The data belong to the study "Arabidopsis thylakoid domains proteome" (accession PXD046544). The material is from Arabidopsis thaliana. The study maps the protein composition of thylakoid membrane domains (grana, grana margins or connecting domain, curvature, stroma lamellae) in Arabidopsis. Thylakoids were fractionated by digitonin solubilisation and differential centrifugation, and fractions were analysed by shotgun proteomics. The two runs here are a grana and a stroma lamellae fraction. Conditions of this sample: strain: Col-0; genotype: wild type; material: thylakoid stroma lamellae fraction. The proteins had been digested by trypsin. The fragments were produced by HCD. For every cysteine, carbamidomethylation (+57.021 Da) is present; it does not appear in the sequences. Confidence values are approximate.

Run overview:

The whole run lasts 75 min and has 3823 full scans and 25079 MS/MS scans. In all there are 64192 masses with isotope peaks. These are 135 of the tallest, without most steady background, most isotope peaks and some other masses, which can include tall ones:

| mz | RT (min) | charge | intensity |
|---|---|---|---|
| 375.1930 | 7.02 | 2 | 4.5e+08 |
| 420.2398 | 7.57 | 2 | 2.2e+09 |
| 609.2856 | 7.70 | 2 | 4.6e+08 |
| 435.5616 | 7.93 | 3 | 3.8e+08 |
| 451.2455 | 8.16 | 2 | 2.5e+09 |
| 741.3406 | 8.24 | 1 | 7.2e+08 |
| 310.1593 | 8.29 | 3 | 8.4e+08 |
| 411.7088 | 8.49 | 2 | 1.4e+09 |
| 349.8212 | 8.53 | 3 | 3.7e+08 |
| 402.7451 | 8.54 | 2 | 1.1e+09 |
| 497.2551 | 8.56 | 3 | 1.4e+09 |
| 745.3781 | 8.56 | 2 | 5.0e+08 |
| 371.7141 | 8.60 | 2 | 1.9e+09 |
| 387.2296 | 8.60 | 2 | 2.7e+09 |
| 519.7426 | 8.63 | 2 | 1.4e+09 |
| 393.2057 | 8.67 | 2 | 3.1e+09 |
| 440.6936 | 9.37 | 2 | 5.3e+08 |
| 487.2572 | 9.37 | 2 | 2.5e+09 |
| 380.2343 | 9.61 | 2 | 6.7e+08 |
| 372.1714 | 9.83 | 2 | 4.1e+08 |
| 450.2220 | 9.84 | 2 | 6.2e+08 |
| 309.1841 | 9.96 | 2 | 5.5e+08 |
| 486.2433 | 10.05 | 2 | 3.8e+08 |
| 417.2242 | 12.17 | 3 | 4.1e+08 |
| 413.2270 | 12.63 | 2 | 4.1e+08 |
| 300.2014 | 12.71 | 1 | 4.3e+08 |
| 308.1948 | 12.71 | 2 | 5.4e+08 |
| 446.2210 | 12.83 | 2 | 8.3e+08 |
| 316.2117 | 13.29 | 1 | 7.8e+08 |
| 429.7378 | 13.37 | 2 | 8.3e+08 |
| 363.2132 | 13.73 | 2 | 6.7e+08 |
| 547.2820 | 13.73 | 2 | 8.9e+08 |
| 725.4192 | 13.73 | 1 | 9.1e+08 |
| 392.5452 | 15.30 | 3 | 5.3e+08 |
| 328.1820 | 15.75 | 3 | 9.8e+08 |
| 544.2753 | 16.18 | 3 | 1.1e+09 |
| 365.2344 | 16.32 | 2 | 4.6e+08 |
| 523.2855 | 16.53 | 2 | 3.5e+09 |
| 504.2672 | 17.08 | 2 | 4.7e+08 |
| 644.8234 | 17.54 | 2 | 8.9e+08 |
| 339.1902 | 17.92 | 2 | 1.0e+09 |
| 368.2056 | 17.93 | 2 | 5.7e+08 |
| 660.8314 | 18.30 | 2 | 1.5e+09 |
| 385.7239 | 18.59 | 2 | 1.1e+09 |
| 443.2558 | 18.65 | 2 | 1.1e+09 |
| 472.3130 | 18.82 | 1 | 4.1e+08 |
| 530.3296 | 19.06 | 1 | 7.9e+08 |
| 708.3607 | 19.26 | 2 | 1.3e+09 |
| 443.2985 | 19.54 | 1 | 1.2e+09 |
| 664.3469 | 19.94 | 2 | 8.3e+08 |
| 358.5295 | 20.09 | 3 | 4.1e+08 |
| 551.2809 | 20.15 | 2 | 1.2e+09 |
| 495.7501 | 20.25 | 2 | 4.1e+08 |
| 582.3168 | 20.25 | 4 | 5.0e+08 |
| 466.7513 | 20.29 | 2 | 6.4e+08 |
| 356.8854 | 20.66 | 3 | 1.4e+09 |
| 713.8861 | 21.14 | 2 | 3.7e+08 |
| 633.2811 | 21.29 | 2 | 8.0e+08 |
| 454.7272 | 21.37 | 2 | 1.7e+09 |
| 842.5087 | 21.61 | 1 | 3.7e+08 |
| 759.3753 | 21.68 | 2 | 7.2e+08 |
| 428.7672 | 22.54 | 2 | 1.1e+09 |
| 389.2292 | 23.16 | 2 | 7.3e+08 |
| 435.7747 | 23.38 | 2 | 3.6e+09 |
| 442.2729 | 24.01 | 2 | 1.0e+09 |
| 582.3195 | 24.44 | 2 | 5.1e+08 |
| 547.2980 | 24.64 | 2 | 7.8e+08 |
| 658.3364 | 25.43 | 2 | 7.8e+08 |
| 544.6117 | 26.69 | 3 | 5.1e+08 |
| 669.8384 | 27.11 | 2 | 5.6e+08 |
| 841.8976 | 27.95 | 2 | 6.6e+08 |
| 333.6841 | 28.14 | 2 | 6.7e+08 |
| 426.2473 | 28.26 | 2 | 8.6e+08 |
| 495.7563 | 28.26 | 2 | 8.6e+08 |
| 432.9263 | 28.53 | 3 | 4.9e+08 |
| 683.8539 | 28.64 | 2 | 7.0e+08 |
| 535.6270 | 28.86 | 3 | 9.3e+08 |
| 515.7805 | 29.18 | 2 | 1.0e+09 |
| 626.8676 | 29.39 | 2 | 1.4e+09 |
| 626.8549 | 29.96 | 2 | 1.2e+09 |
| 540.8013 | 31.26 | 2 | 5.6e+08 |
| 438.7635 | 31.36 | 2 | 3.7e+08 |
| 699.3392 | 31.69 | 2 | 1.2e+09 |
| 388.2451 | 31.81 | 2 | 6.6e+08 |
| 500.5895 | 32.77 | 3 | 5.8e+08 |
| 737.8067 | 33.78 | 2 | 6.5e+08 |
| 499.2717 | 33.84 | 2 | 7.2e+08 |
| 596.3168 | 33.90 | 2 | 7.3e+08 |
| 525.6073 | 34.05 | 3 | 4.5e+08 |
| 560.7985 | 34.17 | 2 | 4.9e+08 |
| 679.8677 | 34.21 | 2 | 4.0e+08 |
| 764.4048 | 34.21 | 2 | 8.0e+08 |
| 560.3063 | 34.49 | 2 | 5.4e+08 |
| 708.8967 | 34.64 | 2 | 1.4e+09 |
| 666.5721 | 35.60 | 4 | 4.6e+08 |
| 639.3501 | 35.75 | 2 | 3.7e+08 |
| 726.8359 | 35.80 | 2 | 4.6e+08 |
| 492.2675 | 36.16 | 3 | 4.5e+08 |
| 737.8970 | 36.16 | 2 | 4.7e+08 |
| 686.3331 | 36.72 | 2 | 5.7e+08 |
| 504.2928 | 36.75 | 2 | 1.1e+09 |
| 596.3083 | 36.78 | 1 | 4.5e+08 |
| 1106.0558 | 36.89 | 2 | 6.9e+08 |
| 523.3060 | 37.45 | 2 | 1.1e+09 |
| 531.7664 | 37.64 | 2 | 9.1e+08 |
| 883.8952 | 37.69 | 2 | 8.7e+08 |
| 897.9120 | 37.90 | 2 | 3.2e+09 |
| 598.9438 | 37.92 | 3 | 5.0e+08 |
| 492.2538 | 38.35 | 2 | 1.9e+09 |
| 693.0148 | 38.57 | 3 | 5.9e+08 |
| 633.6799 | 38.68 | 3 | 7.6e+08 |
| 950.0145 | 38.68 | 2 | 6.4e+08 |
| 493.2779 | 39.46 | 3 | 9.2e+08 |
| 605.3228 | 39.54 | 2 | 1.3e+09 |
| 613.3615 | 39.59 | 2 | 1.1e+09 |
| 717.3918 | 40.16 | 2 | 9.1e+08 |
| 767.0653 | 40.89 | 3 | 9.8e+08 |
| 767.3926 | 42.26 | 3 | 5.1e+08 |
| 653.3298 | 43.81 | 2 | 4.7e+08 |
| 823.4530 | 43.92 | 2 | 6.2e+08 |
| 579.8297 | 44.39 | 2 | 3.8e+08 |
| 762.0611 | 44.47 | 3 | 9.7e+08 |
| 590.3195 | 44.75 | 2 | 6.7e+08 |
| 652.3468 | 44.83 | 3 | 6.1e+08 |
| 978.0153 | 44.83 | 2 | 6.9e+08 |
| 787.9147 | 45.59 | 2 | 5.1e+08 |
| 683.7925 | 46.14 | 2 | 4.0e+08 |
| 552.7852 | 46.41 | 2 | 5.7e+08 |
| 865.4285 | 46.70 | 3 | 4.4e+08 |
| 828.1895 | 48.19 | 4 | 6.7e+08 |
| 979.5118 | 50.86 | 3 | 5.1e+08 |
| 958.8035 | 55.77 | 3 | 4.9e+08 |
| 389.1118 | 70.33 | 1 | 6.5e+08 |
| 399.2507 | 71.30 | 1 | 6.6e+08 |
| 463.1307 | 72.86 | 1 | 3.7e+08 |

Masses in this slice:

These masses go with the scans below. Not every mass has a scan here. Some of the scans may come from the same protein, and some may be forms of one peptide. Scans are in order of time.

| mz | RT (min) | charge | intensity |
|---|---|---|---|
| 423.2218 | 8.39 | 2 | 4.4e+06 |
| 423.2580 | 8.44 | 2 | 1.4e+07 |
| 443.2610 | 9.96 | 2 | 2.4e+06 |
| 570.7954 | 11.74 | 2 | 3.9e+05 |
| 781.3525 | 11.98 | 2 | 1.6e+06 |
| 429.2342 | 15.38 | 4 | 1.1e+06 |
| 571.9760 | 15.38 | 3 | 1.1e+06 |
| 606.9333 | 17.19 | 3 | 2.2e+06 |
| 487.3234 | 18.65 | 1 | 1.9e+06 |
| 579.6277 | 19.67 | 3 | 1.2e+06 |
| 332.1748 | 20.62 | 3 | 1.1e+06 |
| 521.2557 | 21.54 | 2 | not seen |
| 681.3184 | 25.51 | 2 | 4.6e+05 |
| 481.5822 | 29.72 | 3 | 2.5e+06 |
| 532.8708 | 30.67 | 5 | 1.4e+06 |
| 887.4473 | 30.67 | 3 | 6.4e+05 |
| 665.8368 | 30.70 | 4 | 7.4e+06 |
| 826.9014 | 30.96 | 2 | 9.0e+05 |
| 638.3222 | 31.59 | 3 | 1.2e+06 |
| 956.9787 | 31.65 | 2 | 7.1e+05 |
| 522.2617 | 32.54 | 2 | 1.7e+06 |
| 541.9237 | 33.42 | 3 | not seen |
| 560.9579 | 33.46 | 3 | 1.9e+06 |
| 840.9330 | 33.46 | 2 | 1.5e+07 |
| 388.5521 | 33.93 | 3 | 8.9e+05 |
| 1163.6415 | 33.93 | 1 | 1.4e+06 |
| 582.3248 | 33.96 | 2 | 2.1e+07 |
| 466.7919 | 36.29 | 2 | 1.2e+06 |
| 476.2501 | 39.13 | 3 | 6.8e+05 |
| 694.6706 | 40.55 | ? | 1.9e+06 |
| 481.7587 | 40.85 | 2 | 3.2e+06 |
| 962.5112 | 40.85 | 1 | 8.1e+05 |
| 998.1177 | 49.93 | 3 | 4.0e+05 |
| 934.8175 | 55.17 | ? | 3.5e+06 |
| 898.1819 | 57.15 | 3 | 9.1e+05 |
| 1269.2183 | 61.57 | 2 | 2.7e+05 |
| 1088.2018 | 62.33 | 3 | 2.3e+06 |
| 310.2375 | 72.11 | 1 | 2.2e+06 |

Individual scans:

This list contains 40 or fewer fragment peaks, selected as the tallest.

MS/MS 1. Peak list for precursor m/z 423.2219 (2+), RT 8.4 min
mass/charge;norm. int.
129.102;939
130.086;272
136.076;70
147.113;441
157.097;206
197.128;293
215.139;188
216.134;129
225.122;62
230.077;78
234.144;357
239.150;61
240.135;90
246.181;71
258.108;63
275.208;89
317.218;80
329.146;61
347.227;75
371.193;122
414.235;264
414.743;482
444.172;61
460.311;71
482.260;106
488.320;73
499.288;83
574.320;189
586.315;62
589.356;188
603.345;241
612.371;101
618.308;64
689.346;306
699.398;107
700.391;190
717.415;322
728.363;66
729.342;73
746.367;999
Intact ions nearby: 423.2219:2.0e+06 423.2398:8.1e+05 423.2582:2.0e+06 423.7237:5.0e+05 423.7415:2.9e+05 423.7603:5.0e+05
Peptide call: VGN[+0.9840]GAEAVK - very strong, 99%
Peak labels: 147.113 -> y1+ +K | 246.181 -> y2+ +V | 317.218 -> y3+ +A | 574.320 -> y6+ +GAE | 689.346 -> y7+ +N[+0.9840] | 746.367 -> y8+ +G | 157.097 -> b2+ +VG | 329.146 -> b4+ +N[+0.9840]G | 130.086 -> y1-NH3+ | 499.288 -> y5-H2O+ | 728.363 -> y8-H2O+ | 729.342 -> y8-NH3+ | 129.102 -> a2+ | 230.077 -> internal GN[+0.9840]G | 258.108 -> internal GAE | 371.193 -> internal AEAV

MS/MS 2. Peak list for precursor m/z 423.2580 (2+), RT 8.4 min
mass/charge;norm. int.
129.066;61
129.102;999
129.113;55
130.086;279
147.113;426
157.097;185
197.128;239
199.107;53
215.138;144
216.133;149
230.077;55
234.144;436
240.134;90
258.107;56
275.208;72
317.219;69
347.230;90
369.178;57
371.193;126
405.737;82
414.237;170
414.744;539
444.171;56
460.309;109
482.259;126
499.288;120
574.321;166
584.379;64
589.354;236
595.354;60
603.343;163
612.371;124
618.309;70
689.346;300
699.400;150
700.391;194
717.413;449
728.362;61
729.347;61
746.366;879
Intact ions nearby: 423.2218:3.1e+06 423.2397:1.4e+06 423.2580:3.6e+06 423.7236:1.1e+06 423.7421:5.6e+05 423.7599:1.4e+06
Peptide call: KQELISK - very strong, 99%
Peak labels: 147.113 -> y1+ +K | 234.144 -> y2+ +S | 347.230 -> y3+ +I | 460.309 -> y4+ +L | 589.354 -> y5+ +E | 717.413 -> y6+ +Q | 499.288 -> b4+ | 612.371 -> b5+ +I | 699.400 -> b6+ +S | 129.102 -> y1-H2O+ | 130.086 -> y1-NH3+ | 216.133 -> y2-H2O+ | 700.391 -> y6-NH3+ | 240.134 -> b2-NH3+ | 369.178 -> b3-NH3+ | 482.259 -> b4-NH3+ | 584.379 -> a5+ | 414.744 -> prec-NH3++ | 258.107 -> internal QE | 371.193 -> internal QEL

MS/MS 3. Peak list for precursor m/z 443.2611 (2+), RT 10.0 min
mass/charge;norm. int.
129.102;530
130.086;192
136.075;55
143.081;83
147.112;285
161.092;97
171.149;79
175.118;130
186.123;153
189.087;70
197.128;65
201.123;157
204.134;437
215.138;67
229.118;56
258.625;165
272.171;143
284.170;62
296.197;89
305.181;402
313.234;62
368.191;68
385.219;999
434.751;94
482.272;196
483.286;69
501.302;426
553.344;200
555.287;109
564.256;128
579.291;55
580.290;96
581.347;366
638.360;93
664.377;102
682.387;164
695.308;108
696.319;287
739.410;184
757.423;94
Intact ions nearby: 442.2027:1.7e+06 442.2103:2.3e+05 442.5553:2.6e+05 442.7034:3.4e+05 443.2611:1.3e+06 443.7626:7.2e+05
Peptide call: RLDPVTGK - very strong, 99%
Peak labels: 147.112 -> y1+ +K | 204.134 -> y2+ +G | 305.181 -> y3+ +T | 501.302 -> y5+ +PV | 385.219 -> b3+ +RLD | 482.272 -> b4+ +P | 682.387 -> b6+ +VT | 739.410 -> b7+ +G | 129.102 -> y1-H2O+ | 130.086 -> y1-NH3+ | 186.123 -> y2-H2O+ | 483.286 -> y5-H2O+ | 368.191 -> b3-NH3+ | 664.377 -> b6-H2O+ | 434.751 -> prec-NH3++ | 197.128 -> internal PV | 201.123 -> internal VT | 229.118 -> internal LD

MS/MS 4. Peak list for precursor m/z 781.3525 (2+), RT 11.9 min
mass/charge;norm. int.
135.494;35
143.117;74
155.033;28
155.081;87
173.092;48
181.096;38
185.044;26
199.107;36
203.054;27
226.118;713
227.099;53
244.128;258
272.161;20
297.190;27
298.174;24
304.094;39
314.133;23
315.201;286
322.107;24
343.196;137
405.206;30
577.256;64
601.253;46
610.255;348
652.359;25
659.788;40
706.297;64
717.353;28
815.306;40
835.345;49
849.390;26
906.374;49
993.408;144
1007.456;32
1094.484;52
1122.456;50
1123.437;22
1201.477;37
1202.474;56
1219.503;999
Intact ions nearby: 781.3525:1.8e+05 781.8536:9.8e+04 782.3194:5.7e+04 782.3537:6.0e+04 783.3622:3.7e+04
Peptide call: ATAVPESAEEGDNSGK - very strong, 99%
Peak labels: 405.206 -> y4+ | 577.256 -> y6+ +GD | 706.297 -> y7+ +E | 835.345 -> y8+ +E | 906.374 -> y9+ +A | 993.408 -> y10+ +S | 1122.456 -> y11+ +E | 1219.503 -> y12+ +P | 610.255 -> y12++ | 659.788 -> y13++ +V | 173.092 -> b2+ +AT | 244.128 -> b3+ +A | 343.196 -> b4+ +V | 1202.474 -> y12-NH3+ | 601.253 -> y12-H2O++ | 155.081 -> b2-H2O+ | 226.118 -> b3-H2O+ | 315.201 -> a4+ | 272.161 -> internal TAV | 314.133 -> internal PES

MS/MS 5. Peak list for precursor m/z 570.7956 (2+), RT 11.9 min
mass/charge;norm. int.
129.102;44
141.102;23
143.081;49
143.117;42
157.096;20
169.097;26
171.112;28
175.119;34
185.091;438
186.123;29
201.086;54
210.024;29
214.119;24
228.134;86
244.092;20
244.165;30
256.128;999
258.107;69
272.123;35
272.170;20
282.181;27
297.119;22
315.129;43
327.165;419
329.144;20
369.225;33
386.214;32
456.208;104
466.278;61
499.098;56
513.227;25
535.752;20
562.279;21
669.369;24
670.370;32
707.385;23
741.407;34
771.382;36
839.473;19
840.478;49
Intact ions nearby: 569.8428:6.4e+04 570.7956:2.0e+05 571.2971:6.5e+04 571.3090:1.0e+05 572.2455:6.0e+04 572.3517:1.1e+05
Peptide call: GIAQGM[+15.9949]TPPPR - strong, 90%
Peak labels: 175.119 -> y1+ +R | 272.170 -> y2+ +P | 369.225 -> y3+ +P | 466.278 -> y4+ +P | 771.382 -> y7+ +GM[+15.9949]T | 171.112 -> b2+ +GI | 707.385 -> y7-CH4SO+ | 143.117 -> a2+ | 562.279 -> prec-NH3++

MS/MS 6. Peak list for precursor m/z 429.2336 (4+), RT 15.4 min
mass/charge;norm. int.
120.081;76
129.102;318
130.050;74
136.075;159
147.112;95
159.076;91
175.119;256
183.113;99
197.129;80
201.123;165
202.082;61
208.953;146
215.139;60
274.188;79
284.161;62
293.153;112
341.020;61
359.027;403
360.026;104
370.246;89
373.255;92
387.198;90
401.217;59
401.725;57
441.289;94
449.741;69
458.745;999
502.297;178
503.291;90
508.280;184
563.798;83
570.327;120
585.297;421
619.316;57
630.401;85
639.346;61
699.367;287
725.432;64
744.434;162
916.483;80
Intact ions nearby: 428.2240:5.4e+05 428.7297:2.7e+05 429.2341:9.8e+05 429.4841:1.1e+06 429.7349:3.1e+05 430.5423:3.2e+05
Peptide call: KLQAEEVGGGDKEVVR - very strong, 99%
Peak labels: 175.119 -> y1+ +R | 274.188 -> y2+ +V | 373.255 -> y3+ +V | 502.297 -> y4+ +E | 630.401 -> y5+ +K | 401.725 -> y7++ +GD | 916.483 -> y9+ +GG | 458.745 -> y9++ | 508.280 -> y10++ +V | 370.246 -> b3+ +KLQ | 570.327 -> b5+ +AE | 699.367 -> b6+ +E | 449.741 -> y9-H2O++ | 563.798 -> y11-H2O++

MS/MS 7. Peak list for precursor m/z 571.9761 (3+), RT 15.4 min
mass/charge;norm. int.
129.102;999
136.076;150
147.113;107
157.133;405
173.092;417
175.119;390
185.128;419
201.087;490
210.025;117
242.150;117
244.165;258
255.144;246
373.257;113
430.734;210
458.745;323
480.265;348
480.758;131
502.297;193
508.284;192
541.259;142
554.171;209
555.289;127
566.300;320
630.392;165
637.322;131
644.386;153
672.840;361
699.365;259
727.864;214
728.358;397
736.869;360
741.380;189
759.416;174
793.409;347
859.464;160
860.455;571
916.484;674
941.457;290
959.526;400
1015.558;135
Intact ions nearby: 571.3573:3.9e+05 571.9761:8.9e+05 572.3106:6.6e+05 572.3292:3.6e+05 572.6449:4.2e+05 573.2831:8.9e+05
The same neutral mass as scan 6, in a different charge state and at about the same time. Recurring here: that scan's b6+, y1+, y3+, y4+, y5+, y9+, y9++ and y10++.
Peptide call: KLQAEEVGGGDKEVVR - very strong, 99%
Peak labels: 175.119 -> y1+ +R | 373.257 -> y3+ +VV | 502.297 -> y4+ +E | 630.392 -> y5+ +K | 859.464 -> y8+ +GGD | 916.484 -> y9+ +G | 458.745 -> y9++ | 1015.558 -> y10+ +V | 508.284 -> y10++ | 637.322 -> y12++ +EE | 672.840 -> y13++ +A | 736.869 -> y14++ +Q | 793.409 -> y15++ +L | 699.365 -> b6+ | 727.864 -> y14-H2O++ | 728.358 -> y14-NH3++ | 566.300 -> prec-NH3+++ | 173.092 -> internal AE-CO | 201.087 -> internal AE | 242.150 -> internal LQ

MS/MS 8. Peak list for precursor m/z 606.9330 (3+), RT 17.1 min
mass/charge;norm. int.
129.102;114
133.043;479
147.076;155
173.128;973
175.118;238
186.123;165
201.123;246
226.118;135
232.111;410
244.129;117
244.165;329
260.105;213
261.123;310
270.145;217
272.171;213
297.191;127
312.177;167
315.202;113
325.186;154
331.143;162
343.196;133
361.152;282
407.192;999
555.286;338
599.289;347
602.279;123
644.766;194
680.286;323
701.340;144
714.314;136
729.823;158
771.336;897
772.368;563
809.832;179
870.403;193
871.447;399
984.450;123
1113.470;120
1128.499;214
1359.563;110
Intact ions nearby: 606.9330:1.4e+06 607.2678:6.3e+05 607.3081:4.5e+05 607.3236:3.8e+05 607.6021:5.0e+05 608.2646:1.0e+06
Peptide call: SLCVACGSNVGDGTEHR - very strong, 99%
Peak labels: 175.118 -> y1+ +R | 312.177 -> y2+ +H | 599.289 -> y5+ +GTE | 714.314 -> y6+ +D | 771.336 -> y7+ +G | 870.403 -> y8+ +V | 984.450 -> y9+ +N | 1128.499 -> y11+ +GS | 644.766 -> y12++ +C | 1359.563 -> y13+ +A | 680.286 -> y13++ | 729.823 -> y14++ +V | 809.832 -> y15++ +C | 201.123 -> b2+ +SL | 361.152 -> b3+ +C | 173.128 -> a2+ | 232.111 -> internal CV-CO | 260.105 -> internal CV | 331.143 -> internal CVA | 133.043 -> imm(C(cam))

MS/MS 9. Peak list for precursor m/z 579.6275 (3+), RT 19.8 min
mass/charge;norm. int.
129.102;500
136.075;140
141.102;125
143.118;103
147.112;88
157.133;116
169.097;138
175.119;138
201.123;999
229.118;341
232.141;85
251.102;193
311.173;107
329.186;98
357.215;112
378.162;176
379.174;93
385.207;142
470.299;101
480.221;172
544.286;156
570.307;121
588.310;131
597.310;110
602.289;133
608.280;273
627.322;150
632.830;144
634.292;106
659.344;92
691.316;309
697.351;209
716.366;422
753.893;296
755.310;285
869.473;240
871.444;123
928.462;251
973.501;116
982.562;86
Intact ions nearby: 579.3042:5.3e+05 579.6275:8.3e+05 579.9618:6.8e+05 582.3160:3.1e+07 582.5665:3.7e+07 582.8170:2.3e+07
Peptide call: LKDLPASSGIM[+15.9949]QTM[+15.9949]GR - very strong, 98%
Peak labels: 175.119 -> y1+ +R | 232.141 -> y2+ +G | 379.174 -> y3+ +M[+15.9949] | 480.221 -> y4+ +T | 608.280 -> y5+ +Q | 755.310 -> y6+ +M[+15.9949] | 378.162 -> y6++ | 634.292 -> y12++ | 357.215 -> b3+ +LKD | 470.299 -> b4+ +L | 869.473 -> b9+ | 982.562 -> b10+ +I | 544.286 -> y5-CH4SO+ | 691.316 -> y6-CH4SO+ | 602.289 -> y12-CH4SO++
Likely co-fragmented peptide: ALGSIGAGTTPGR (2+, m/z 579.32): 588.310 -> y6+ | 659.344 -> y7+ | 716.366 -> y8+ | 973.501 -> y11+

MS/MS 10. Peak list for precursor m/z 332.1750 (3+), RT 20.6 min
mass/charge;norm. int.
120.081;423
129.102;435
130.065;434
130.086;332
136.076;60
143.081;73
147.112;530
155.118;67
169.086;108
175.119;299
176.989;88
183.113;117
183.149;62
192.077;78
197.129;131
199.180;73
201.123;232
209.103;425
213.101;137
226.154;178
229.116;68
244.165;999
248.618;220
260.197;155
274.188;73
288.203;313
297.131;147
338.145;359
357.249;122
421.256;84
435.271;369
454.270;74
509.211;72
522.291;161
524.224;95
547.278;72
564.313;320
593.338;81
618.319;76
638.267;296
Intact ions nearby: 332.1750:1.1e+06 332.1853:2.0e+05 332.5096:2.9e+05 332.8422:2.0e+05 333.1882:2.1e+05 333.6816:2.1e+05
Peptide call: AHEWNIPK - very strong, 99%
Peak labels: 147.112 -> y1+ +K | 244.165 -> y2+ +P | 357.249 -> y3+ +I | 209.103 -> b2+ +AH | 338.145 -> b3+ +E | 524.224 -> b4+ +W | 638.267 -> b5+ +N | 129.102 -> y1-H2O+ | 130.086 -> y1-NH3+ | 226.154 -> y2-H2O+ | 454.270 -> y4-NH3+

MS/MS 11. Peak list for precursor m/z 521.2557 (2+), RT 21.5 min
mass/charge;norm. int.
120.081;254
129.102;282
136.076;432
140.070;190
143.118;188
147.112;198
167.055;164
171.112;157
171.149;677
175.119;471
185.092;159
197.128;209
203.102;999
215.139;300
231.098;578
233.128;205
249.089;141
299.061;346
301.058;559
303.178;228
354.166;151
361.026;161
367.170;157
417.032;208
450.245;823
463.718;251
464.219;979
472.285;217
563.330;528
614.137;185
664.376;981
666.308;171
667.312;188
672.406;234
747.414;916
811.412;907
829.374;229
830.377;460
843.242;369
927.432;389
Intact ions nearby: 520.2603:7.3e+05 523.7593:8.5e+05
Peptide call: TEM[+15.9949]TLFQR - very strong, 99%
Peak labels: 175.119 -> y1+ +R | 303.178 -> y2+ +Q | 450.245 -> y3+ +F | 563.330 -> y4+ +L | 664.376 -> y5+ +T | 811.412 -> y6+ +M[+15.9949] | 231.098 -> b2+ +TE | 747.414 -> y6-CH4SO+ | 203.102 -> a2+ | 120.081 -> imm(F)

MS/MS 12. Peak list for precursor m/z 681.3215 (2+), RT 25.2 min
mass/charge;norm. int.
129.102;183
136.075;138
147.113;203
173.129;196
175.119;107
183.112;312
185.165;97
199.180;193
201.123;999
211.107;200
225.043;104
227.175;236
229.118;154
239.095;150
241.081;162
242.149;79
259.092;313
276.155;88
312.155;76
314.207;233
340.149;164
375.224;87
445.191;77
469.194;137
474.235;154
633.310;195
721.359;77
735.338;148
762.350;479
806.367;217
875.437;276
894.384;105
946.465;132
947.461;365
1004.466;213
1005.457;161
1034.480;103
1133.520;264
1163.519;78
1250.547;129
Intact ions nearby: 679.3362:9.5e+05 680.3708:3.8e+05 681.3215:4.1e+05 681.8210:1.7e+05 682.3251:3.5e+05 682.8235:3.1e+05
Peptide call: EVEEIEEEVEK - very strong, 99%
Peak labels: 147.113 -> y1+ +K | 276.155 -> y2+ +E | 375.224 -> y3+ +V | 633.310 -> y5+ +EE | 762.350 -> y6+ +E | 875.437 -> y7+ +I | 1133.520 -> y9+ +EE | 229.118 -> b2+ +EV | 129.102 -> y1-H2O+ | 211.107 -> b2-H2O+ | 340.149 -> b3-H2O+ | 469.194 -> b4-H2O+ | 201.123 -> a2+ | 241.081 -> internal EE-H2O | 259.092 -> internal EE

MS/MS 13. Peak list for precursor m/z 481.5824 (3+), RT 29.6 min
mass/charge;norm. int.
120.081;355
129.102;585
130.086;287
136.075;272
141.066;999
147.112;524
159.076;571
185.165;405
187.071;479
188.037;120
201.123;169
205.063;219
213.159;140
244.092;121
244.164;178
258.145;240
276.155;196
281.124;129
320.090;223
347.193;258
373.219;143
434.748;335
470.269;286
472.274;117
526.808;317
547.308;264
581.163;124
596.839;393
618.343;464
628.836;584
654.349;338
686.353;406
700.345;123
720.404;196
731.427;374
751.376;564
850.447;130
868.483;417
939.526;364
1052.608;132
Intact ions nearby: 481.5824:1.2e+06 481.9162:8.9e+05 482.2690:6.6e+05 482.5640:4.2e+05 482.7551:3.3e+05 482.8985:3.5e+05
Peptide call: ADGM[+15.9949]IAHLASLAEK - very strong, 99%
Peak labels: 147.112 -> y1+ +K | 276.155 -> y2+ +E | 347.193 -> y3+ +A | 547.308 -> y5+ +SL | 618.343 -> y6+ +A | 731.427 -> y7+ +L | 868.483 -> y8+ +H | 434.748 -> y8++ | 939.526 -> y9+ +A | 470.269 -> y9++ | 1052.608 -> y10+ +I | 526.808 -> y10++ | 628.836 -> y12++ +GM[+15.9949] | 686.353 -> y13++ +D | 187.071 -> b2+ +AD | 244.092 -> b3+ +G | 129.102 -> y1-H2O+ | 130.086 -> y1-NH3+ | 258.145 -> y2-H2O+ | 596.839 -> y12-CH4SO++ | 654.349 -> y13-CH4SO++ | 159.076 -> a2+ | 201.123 -> internal SL | 205.063 -> internal GM[+15.9949] | 320.090 -> internal DGM[+15.9949]

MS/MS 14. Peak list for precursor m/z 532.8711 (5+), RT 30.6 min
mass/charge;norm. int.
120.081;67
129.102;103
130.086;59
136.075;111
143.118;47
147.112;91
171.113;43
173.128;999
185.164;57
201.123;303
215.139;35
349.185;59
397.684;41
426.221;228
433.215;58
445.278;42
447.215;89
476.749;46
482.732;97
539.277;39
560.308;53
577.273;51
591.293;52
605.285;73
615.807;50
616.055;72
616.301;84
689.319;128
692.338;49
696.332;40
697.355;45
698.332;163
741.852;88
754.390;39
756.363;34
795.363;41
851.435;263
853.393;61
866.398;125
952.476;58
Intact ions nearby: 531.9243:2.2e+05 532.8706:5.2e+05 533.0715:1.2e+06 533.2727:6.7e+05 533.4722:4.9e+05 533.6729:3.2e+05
Peptide call: SLVAYHEVGHAICGTLTPGHDAVQK - strong, 90%
Peak labels: 147.112 -> y1+ +K | 445.278 -> y4+ +AVQ | 560.308 -> y5+ +D | 697.355 -> y6+ +H | 349.185 -> y6++ | 754.390 -> y7+ +G | 851.435 -> y8+ +P | 426.221 -> y8++ | 952.476 -> y9+ +T | 476.749 -> y9++ | 692.338 -> y13++ | 201.123 -> b2+ +SL | 129.102 -> y1-H2O+ | 130.086 -> y1-NH3+ | 173.128 -> a2+ | 143.118 -> internal VA-CO | 171.113 -> internal VA | 215.139 -> internal TL | 577.273 -> internal PGHDAV | 136.075 -> imm(Y)

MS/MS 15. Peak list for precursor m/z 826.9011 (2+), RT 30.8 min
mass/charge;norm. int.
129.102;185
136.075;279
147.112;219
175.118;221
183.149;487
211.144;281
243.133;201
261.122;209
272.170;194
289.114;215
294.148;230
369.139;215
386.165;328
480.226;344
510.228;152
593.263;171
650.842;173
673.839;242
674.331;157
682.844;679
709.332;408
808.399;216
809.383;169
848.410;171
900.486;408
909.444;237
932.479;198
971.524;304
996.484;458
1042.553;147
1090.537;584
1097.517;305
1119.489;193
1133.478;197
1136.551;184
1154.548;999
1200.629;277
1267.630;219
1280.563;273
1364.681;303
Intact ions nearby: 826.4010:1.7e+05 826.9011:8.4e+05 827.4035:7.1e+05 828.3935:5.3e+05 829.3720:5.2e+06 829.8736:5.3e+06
Peptide call: SSNPLGTSTVTQWM[+15.9949]K - very strong, 99%
Peak labels: 147.112 -> y1+ +K | 294.148 -> y2+ +M[+15.9949] | 480.226 -> y3+ +W | 709.332 -> y5+ +TQ | 808.399 -> y6+ +V | 909.444 -> y7+ +T | 996.484 -> y8+ +S | 1097.517 -> y9+ +T | 1154.548 -> y10+ +G | 1267.630 -> y11+ +L | 1364.681 -> y12+ +P | 682.844 -> y12++ | 289.114 -> b3+ +SSN | 386.165 -> b4+ +P | 129.102 -> y1-H2O+ | 932.479 -> y8-CH4SO+ | 650.842 -> y12-CH4SO++ | 673.839 -> y12-H2O++ | 674.331 -> y12-NH3++ | 369.139 -> b4-NH3+ | 183.149 -> internal PL-CO | 211.144 -> internal PL

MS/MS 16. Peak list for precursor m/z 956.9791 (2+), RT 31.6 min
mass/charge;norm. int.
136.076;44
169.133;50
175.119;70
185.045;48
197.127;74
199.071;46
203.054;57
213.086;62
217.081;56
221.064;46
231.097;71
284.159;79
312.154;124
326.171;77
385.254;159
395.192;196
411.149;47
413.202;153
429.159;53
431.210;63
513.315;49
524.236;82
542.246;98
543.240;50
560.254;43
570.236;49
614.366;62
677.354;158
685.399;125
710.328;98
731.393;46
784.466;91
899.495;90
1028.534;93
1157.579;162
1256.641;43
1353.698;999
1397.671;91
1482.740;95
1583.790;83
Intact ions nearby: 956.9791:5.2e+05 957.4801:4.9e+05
Peptide call: ESITEPVEEDVATQPIR - very strong, 99%
Peak labels: 175.119 -> y1+ +R | 385.254 -> y3+ +PI | 513.315 -> y4+ +Q | 614.366 -> y5+ +T | 685.399 -> y6+ +A | 784.466 -> y7+ +V | 899.495 -> y8+ +D | 1028.534 -> y9+ +E | 1157.579 -> y10+ +E | 1256.641 -> y11+ +V | 1353.698 -> y12+ +P | 677.354 -> y12++ | 1482.740 -> y13+ +E | 1583.790 -> y14+ +T | 217.081 -> b2+ +ES | 431.210 -> b4+ +IT | 560.254 -> b5+ +E | 199.071 -> b2-H2O+ | 312.154 -> b3-H2O+ | 413.202 -> b4-H2O+ | 542.246 -> b5-H2O+ | 169.133 -> internal PV-CO | 197.127 -> internal PV | 213.086 -> internal TE-H2O | 231.097 -> internal TE | 326.171 -> internal EPV | 570.236 -> internal PVEED

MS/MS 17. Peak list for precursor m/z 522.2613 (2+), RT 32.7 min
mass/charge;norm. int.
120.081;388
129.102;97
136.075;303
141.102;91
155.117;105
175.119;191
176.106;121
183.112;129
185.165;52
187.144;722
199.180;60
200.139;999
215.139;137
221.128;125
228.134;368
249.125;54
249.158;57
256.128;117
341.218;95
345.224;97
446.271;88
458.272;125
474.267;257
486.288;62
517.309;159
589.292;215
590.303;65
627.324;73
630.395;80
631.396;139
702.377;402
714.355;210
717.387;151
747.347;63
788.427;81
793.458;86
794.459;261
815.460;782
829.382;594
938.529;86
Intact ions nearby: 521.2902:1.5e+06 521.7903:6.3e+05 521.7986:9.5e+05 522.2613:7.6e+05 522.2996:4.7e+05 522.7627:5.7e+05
Peptide call: TLDSGFFTR - very strong, 99%
Peak labels: 175.119 -> y1+ +R | 627.324 -> y5+ | 714.355 -> y6+ +S | 829.382 -> y7+ +D | 215.139 -> b2+ +TL | 187.144 -> a2+ | 120.081 -> imm(F)
Likely co-fragmented peptide: FTYLASAIR (2+, m/z 521.29): 249.125 -> b2+ | 446.271 -> y4+ | 517.309 -> y5+ | 630.395 -> y6+ | 793.458 -> y7+

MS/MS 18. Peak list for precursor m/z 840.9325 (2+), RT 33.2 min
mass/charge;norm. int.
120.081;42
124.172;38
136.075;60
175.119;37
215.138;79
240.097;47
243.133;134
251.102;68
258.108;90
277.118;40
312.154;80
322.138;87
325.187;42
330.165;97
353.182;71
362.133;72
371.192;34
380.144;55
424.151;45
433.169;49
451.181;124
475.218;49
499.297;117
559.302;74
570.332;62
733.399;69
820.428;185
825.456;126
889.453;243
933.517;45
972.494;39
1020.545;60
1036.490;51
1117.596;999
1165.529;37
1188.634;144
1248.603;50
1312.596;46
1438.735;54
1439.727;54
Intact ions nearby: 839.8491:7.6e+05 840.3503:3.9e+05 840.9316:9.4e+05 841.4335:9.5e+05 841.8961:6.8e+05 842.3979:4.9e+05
Peptide call: IESYAPSLSYAPVGAR - very strong, 99%
Peak labels: 175.119 -> y1+ +R | 499.297 -> y5+ | 570.332 -> y6+ +A | 733.399 -> y7+ +Y | 820.428 -> y8+ +S | 933.517 -> y9+ +L | 1020.545 -> y10+ +S | 1117.596 -> y11+ +P | 559.302 -> y11++ | 1188.634 -> y12+ +A | 1438.735 -> y14+ +SY | 243.133 -> b2+ +IE | 330.165 -> b3+ +S | 312.154 -> b3-H2O+ | 475.218 -> b4-H2O+ | 215.138 -> a2+ | 251.102 -> internal SY | 322.138 -> internal SYA | 325.187 -> internal APVG | 362.133 -> internal ESY-H2O | 380.144 -> internal ESY | 451.181 -> internal ESYA | 136.075 -> imm(Y) | 1439.727 -> y14+ iso1
Likely co-fragmented peptide: EQIFEM[+15.9949]PTGGAAIM[+15.9949]R (2+, m/z 841.90): 258.108 -> b2+ | 371.192 -> b3+ | 889.453 -> y9+ | 1036.490 -> y10+ | 1165.529 -> y11+ | 1312.596 -> y12+

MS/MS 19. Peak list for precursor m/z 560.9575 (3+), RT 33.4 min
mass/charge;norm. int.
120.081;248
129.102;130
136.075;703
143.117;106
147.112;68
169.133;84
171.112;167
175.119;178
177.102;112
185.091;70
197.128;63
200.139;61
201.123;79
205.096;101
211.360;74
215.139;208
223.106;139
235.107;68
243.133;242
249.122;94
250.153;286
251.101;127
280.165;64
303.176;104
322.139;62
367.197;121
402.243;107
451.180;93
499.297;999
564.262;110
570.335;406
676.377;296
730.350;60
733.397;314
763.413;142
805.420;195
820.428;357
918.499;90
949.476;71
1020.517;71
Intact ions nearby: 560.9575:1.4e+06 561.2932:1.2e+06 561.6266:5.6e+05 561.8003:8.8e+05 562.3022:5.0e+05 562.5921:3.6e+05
The same neutral mass as scan 18, in a different charge state and at about the same time. Shared peaks include that scan's b2+, y1+, y5+, y6+, y7+ and y8+.
Peptide call: IESYAPSLSYAPVGAR - very strong, 99%
Peak labels: 175.119 -> y1+ +R | 303.176 -> y3+ +GA | 402.243 -> y4+ +V | 499.297 -> y5+ +P | 250.153 -> y5++ | 570.335 -> y6+ +A | 733.397 -> y7+ +Y | 820.428 -> y8+ +S | 243.133 -> b2+ +IE | 564.262 -> b5+ +SYA | 215.139 -> a2+ | 169.133 -> internal PV-CO | 185.091 -> internal PS | 197.128 -> internal PV | 201.123 -> internal SL | 223.106 -> internal SY-CO | 235.107 -> internal YA | 251.101 -> internal SY | 322.139 -> internal SYA | 451.180 -> internal ESYA | 136.075 -> imm(Y)

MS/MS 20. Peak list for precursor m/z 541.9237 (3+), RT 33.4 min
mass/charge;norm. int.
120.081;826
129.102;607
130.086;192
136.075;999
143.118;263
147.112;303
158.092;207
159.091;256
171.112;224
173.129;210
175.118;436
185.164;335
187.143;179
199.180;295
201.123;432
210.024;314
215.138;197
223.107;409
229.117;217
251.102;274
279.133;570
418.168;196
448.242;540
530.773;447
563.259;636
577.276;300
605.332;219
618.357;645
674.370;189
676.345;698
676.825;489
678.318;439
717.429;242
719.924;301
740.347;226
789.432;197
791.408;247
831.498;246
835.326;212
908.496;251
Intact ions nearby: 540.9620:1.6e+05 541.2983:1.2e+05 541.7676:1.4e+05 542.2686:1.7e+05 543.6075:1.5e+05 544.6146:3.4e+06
Peptide call: RPFCNCLIDICR - strong, 90%
Peak labels: 175.118 -> y1+ +R | 448.242 -> y3+ +IC | 563.259 -> y4+ +D | 676.345 -> y5+ +I | 789.432 -> y6+ +L | 835.326 -> b6+ | 418.168 -> b6++ | 158.092 -> y1-NH3+ | 120.081 -> imm(F)

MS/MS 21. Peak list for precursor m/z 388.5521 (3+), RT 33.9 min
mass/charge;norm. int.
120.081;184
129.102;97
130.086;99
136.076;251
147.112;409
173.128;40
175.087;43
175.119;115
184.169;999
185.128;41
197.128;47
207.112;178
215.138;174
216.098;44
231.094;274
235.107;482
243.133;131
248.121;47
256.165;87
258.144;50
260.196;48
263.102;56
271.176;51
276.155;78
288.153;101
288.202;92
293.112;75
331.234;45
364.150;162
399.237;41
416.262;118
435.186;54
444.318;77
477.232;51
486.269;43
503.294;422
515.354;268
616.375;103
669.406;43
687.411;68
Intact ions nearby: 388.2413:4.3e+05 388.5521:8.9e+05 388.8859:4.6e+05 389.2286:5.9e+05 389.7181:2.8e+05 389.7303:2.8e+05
Peptide call: AYEIALSQIR - very strong, 99%
Peak labels: 175.119 -> y1+ +R | 288.202 -> y2+ +I | 416.262 -> y3+ +Q | 503.294 -> y4+ +S | 616.375 -> y5+ +L | 687.411 -> y6+ +A | 235.107 -> b2+ +AY | 364.150 -> b3+ +E | 477.232 -> b4+ +I | 271.176 -> y2-NH3+ | 399.237 -> y3-NH3+ | 486.269 -> y4-NH3+ | 669.406 -> y6-H2O+ | 207.112 -> a2+ | 136.076 -> imm(Y)

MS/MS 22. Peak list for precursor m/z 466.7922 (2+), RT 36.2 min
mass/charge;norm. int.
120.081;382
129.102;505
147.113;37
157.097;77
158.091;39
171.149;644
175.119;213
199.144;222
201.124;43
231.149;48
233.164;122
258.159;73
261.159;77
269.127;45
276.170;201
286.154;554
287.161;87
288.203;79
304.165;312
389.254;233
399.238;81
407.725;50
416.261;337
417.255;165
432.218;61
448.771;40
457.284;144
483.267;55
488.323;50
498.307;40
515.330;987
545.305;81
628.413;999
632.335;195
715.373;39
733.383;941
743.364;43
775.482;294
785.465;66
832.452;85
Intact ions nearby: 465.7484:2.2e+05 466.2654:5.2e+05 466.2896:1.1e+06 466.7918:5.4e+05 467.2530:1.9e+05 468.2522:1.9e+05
Peptide call: GVFLGLLGR picked at isotope +1 - strong, 95%
Peak labels: 175.119 -> y1+ +R | 515.330 -> y5+ | 628.413 -> y6+ +L | 775.482 -> y7+ +F | 157.097 -> b2+ +GV | 304.165 -> b3+ +F | 158.091 -> y1-NH3+ | 498.307 -> y5-NH3+ | 286.154 -> b3-H2O+ | 399.238 -> b4-H2O+ | 129.102 -> a2+ | 276.170 -> a3+ | 457.284 -> prec-H2O++ | 233.164 -> internal FL-CO | 261.159 -> internal FL | 120.081 -> imm(F)

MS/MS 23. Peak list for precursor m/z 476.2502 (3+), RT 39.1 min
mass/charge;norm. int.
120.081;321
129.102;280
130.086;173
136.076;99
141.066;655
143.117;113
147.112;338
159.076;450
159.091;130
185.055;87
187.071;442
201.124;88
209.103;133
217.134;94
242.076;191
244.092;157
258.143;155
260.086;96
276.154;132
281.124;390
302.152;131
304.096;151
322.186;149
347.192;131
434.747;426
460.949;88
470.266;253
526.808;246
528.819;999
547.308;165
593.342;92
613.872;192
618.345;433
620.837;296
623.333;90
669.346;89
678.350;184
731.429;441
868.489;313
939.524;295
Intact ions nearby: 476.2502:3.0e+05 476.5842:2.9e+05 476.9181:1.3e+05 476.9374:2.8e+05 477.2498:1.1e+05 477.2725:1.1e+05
Compared with scan 13, this peptide measures about 16.00 Da lighter. Recurring here: that scan's y5+, y6+, y7+, y8+, y8++, y9+, y9++ and y10++. Shifted by that mass, divided by the ion's charge: scan 13's y12++ to 620.837, y13++ to 678.350.
Peptide call: ADGMIAHLASLAEK - very strong, 99%
Peak labels: 147.112 -> y1+ +K | 276.154 -> y2+ +E | 347.192 -> y3+ +A | 547.308 -> y5+ +SL | 618.345 -> y6+ +A | 731.429 -> y7+ +L | 868.489 -> y8+ +H | 434.747 -> y8++ | 939.524 -> y9+ +A | 470.266 -> y9++ | 526.808 -> y10++ +I | 620.837 -> y12++ +GM | 678.350 -> y13++ +D | 187.071 -> b2+ +AD | 244.092 -> b3+ +G | 129.102 -> y1-H2O+ | 130.086 -> y1-NH3+ | 258.143 -> y2-H2O+ | 669.346 -> y13-H2O++ | 159.076 -> a2+ | 201.124 -> internal SL | 209.103 -> internal AH | 302.152 -> internal GMI | 304.096 -> internal DGM | 322.186 -> internal IAH

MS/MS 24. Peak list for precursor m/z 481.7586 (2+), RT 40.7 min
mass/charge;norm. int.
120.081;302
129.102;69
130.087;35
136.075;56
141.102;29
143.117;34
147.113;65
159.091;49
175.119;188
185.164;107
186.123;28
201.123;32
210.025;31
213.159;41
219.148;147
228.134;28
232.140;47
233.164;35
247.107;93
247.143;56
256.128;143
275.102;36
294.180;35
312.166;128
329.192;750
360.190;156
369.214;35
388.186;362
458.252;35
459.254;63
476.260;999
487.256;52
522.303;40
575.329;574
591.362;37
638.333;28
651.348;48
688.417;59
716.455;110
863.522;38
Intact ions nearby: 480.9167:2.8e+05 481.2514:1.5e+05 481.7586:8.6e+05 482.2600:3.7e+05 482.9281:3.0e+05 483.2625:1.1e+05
Peptide call: [-17.0265]-QYIVFPGR - very strong, 99%
Peak labels: 175.119 -> y1+ +R | 232.140 -> y2+ +G | 329.192 -> y3+ +P | 476.260 -> y4+ +F | 575.329 -> y5+ +V | 688.417 -> y6+ +I | 275.102 -> b2+ +[-17.0265]-QY | 388.186 -> b3+ +I | 487.256 -> b4+ +V | 312.166 -> y3-NH3+ | 458.252 -> y4-H2O+ | 247.107 -> a2+ | 360.190 -> a3+ | 185.164 -> internal IV-CO | 213.159 -> internal IV | 219.148 -> internal VF-CO | 247.143 -> internal VF | 120.081 -> imm(F) | 136.075 -> imm(Y)

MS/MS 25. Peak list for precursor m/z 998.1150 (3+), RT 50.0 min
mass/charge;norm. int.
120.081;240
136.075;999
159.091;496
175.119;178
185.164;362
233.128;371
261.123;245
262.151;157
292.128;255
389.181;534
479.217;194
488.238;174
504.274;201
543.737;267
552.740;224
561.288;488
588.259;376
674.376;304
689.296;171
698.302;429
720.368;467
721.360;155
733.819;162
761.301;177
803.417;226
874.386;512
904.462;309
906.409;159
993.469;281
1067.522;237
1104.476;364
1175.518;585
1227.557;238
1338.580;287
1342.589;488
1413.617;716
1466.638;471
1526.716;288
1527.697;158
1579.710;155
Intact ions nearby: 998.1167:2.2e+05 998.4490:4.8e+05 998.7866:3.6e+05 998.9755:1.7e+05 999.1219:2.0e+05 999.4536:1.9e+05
Peptide call: RESEDSGITEAYGAIADCYTELGDLEK - very strong, 99%
Peak labels: 504.274 -> y4+ | 561.288 -> y5+ +G | 674.376 -> y6+ +L | 803.417 -> y7+ +E | 904.462 -> y8+ +T | 1067.522 -> y9+ +Y | 1227.557 -> y10+ +C | 1342.589 -> y11+ +D | 1413.617 -> y12+ +A | 1526.716 -> y13+ +I | 761.301 -> b7+ | 874.386 -> b8+ +I | 1104.476 -> b10+ +TE | 552.740 -> b10++ | 1175.518 -> b11+ +A | 588.259 -> b11++ | 1338.580 -> b12+ +Y | 698.302 -> b13++ +G | 1466.638 -> b14+ +A | 733.819 -> b14++ | 1579.710 -> b15+ +I | 479.217 -> b9-H2O++ | 543.737 -> b10-H2O++ | 689.296 -> b13-H2O++ | 292.128 -> internal AYG | 136.075 -> imm(Y)

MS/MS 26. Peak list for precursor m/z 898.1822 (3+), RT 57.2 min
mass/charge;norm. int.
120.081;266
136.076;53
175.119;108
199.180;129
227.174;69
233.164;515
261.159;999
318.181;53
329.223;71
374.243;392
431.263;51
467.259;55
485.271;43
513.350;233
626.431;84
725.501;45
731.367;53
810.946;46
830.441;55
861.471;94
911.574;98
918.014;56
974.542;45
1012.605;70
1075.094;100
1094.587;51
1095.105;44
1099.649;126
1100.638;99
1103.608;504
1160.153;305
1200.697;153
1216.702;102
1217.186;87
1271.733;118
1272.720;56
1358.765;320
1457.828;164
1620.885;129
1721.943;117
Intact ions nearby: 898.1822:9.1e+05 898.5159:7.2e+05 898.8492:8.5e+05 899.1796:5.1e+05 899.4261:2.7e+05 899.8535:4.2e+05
Peptide call: FLILGGGSLLTYVSATSTGEVLPIKR - very strong, 99%
Peak labels: 175.119 -> y1+ +R | 513.350 -> y4+ +PIK | 626.431 -> y5+ +L | 725.501 -> y6+ +V | 911.574 -> y8+ +GE | 1012.605 -> y9+ +T | 1099.649 -> y10+ +S | 1200.697 -> y11+ +T | 1271.733 -> y12+ +A | 1358.765 -> y13+ +S | 1457.828 -> y14+ +V | 1620.885 -> y15+ +Y | 810.946 -> y15++ | 1721.943 -> y16+ +T | 861.471 -> y16++ | 918.014 -> y17++ +L | 974.542 -> y18++ +L | 1075.094 -> y21++ +GGS | 1103.608 -> y22++ +G | 1160.153 -> y23++ +L | 1216.702 -> y24++ +I | 261.159 -> b2+ +FL | 374.243 -> b3+ +I | 1094.587 -> y22-H2O++ | 1095.105 -> y22-NH3++ | 233.164 -> a2+ | 199.180 -> internal LI-CO | 227.174 -> internal LI | 120.081 -> imm(F) | 136.076 -> imm(Y)

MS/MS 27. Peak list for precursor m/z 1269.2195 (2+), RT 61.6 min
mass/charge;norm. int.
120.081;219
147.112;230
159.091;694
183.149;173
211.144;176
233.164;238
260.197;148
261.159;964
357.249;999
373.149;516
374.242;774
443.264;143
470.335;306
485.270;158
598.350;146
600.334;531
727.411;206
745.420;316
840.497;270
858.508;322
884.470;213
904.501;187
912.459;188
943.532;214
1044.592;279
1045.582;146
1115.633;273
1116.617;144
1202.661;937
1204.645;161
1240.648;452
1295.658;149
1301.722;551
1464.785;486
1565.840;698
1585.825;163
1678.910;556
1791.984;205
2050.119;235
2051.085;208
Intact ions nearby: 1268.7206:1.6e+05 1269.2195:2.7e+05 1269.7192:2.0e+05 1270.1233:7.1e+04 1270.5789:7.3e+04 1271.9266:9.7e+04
Peptide call: FLILGGGSLLTYVSATSTGEVLPIK picked at isotope +1 - very strong, 99%
Peak labels: 147.112 -> y1+ +K | 260.197 -> y2+ +I | 357.249 -> y3+ +P | 470.335 -> y4+ +L | 943.532 -> y9+ | 1044.592 -> y10+ +T | 1115.633 -> y11+ +A | 1202.661 -> y12+ +S | 1301.722 -> y13+ +V | 1464.785 -> y14+ +Y | 1565.840 -> y15+ +T | 1678.910 -> y16+ +L | 1791.984 -> y17+ +L | 2050.119 -> y21+ | 261.159 -> b2+ +FL | 374.242 -> b3+ +I | 745.420 -> b8+ | 858.508 -> b9+ +L | 727.411 -> b8-H2O+ | 840.497 -> b9-H2O+ | 233.164 -> a2+ | 183.149 -> internal LP-CO | 211.144 -> internal LP | 120.081 -> imm(F)

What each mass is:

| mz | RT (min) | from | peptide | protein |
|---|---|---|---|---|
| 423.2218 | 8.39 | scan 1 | VGN[+0.9840]GAEAVK | FKBP16-4 |
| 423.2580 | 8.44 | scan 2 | KQELISK | FLU |
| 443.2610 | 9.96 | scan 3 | RLDPVTGK | At5g35170 (or a close relative) |
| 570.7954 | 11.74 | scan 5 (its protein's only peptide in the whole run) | GIAQGM[+15.9949]TPPPR | CDS5 (rests on one peptide) |
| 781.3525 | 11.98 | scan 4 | ATAVPESAEEGDNSGK | PPT1 |
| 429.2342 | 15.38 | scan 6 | KLQAEEVGGGDKEVVR | CHLM |
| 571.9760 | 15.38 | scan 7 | KLQAEEVGGGDKEVVR | CHLM |
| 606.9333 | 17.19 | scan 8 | SLCVACGSNVGDGTEHR | DIT1 |
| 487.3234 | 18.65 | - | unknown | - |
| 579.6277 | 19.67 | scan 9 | LKDLPASSGIM[+15.9949]QTM[+15.9949]GR | At5g35170 |
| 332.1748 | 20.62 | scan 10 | AHEWNIPK | PNSB3 |
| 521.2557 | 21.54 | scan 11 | TEM[+15.9949]TLFQR | VDE1 |
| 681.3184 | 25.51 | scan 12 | EVEEIEEEVEK | VDE1 |
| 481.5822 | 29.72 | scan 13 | ADGM[+15.9949]IAHLASLAEK | CHLM |
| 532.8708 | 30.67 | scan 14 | SLVAYHEVGHAICGTLTPGHDAVQK | FTSH8 |
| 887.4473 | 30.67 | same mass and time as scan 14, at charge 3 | SLVAYHEVGHAICGTLTPGHDAVQK | FTSH8 |
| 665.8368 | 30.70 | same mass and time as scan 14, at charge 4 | SLVAYHEVGHAICGTLTPGHDAVQK | FTSH8 |
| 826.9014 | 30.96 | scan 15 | SSNPLGTSTVTQWM[+15.9949]K | Protein CHAPERONE-LIKE PROTEIN OF POR1, chloroplastic (A0A654EUN3) |
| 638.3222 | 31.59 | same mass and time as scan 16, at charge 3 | ESITEPVEEDVATQPIR | FAX1 |
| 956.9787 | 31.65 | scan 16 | ESITEPVEEDVATQPIR | FAX1 |
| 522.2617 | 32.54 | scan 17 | TLDSGFFTR | VDE1 |
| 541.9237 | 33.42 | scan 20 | RPFCNCLIDICR | At5g46580 |
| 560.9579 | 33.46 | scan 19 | IESYAPSLSYAPVGAR | FLU |
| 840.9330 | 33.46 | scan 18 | IESYAPSLSYAPVGAR | FLU |
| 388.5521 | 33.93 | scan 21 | AYEIALSQIR | FTSH8 |
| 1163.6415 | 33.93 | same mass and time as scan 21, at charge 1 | AYEIALSQIR | FTSH8 |
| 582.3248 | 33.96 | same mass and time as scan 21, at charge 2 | AYEIALSQIR | FTSH8 |
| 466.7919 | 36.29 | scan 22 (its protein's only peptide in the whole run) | GVFLGLLGR picked at isotope +1 | ZIP4 (rests on one peptide) |
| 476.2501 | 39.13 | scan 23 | ADGMIAHLASLAEK | CHLM |
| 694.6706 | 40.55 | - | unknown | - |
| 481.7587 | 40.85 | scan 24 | [-17.0265]-QYIVFPGR | RPL21 |
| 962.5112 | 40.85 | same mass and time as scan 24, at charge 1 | [-17.0265]-QYIVFPGR | RPL21 |
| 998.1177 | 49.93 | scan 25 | RESEDSGITEAYGAIADCYTELGDLEK | FLU |
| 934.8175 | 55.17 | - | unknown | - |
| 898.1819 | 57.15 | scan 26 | FLILGGGSLLTYVSATSTGEVLPIKR | PSAH1 |
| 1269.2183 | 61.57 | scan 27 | FLILGGGSLLTYVSATSTGEVLPIK picked at isotope +1 | PSAH1 |
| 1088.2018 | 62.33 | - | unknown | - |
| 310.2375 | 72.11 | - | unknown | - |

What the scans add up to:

- Scans 2, 18, 19 and 25: 3 peptides of Protein FLUORESCENT IN BLUE LIGHT, chloroplastic (FLU, Q940U6). These scans cover residues 173-188, 200-206 and 275-301 of its 316 residues.
- Scans 3 and 9: 2 peptides of Adenylate kinase 5, chloroplastic (At5g35170, Q8VYL1). These scans cover residues 204-211 and 476-491 of its 588 residues. 1 of the peptides could also come from a close relative.
- Scans 6, 7, 13 and 23: 2 peptides of Magnesium protoporphyrin IX methyltransferase, chloroplastic (CHLM, Q9SW18). These scans cover residues 79-94 and 227-240 of its 312 residues.
- Scans 11, 12 and 17: 3 peptides of Violaxanthin de-epoxidase, chloroplastic (VDE1, Q39249). These scans cover residues 254-262, 386-396 and 404-411 of its 462 residues.
- Scans 14 and 21: 2 peptides of ATP-dependent zinc metalloprotease FTSH 8, chloroplastic (FTSH8, Q8W585). These scans cover residues 476-500 and 622-631 of its 685 residues.
- Scans 26 and 27: 2 peptides of Photosystem I reaction center subunit VI-1, chloroplastic (PSAH1, Q9SUI7). These scans cover residues 106-131 of its 145 residues.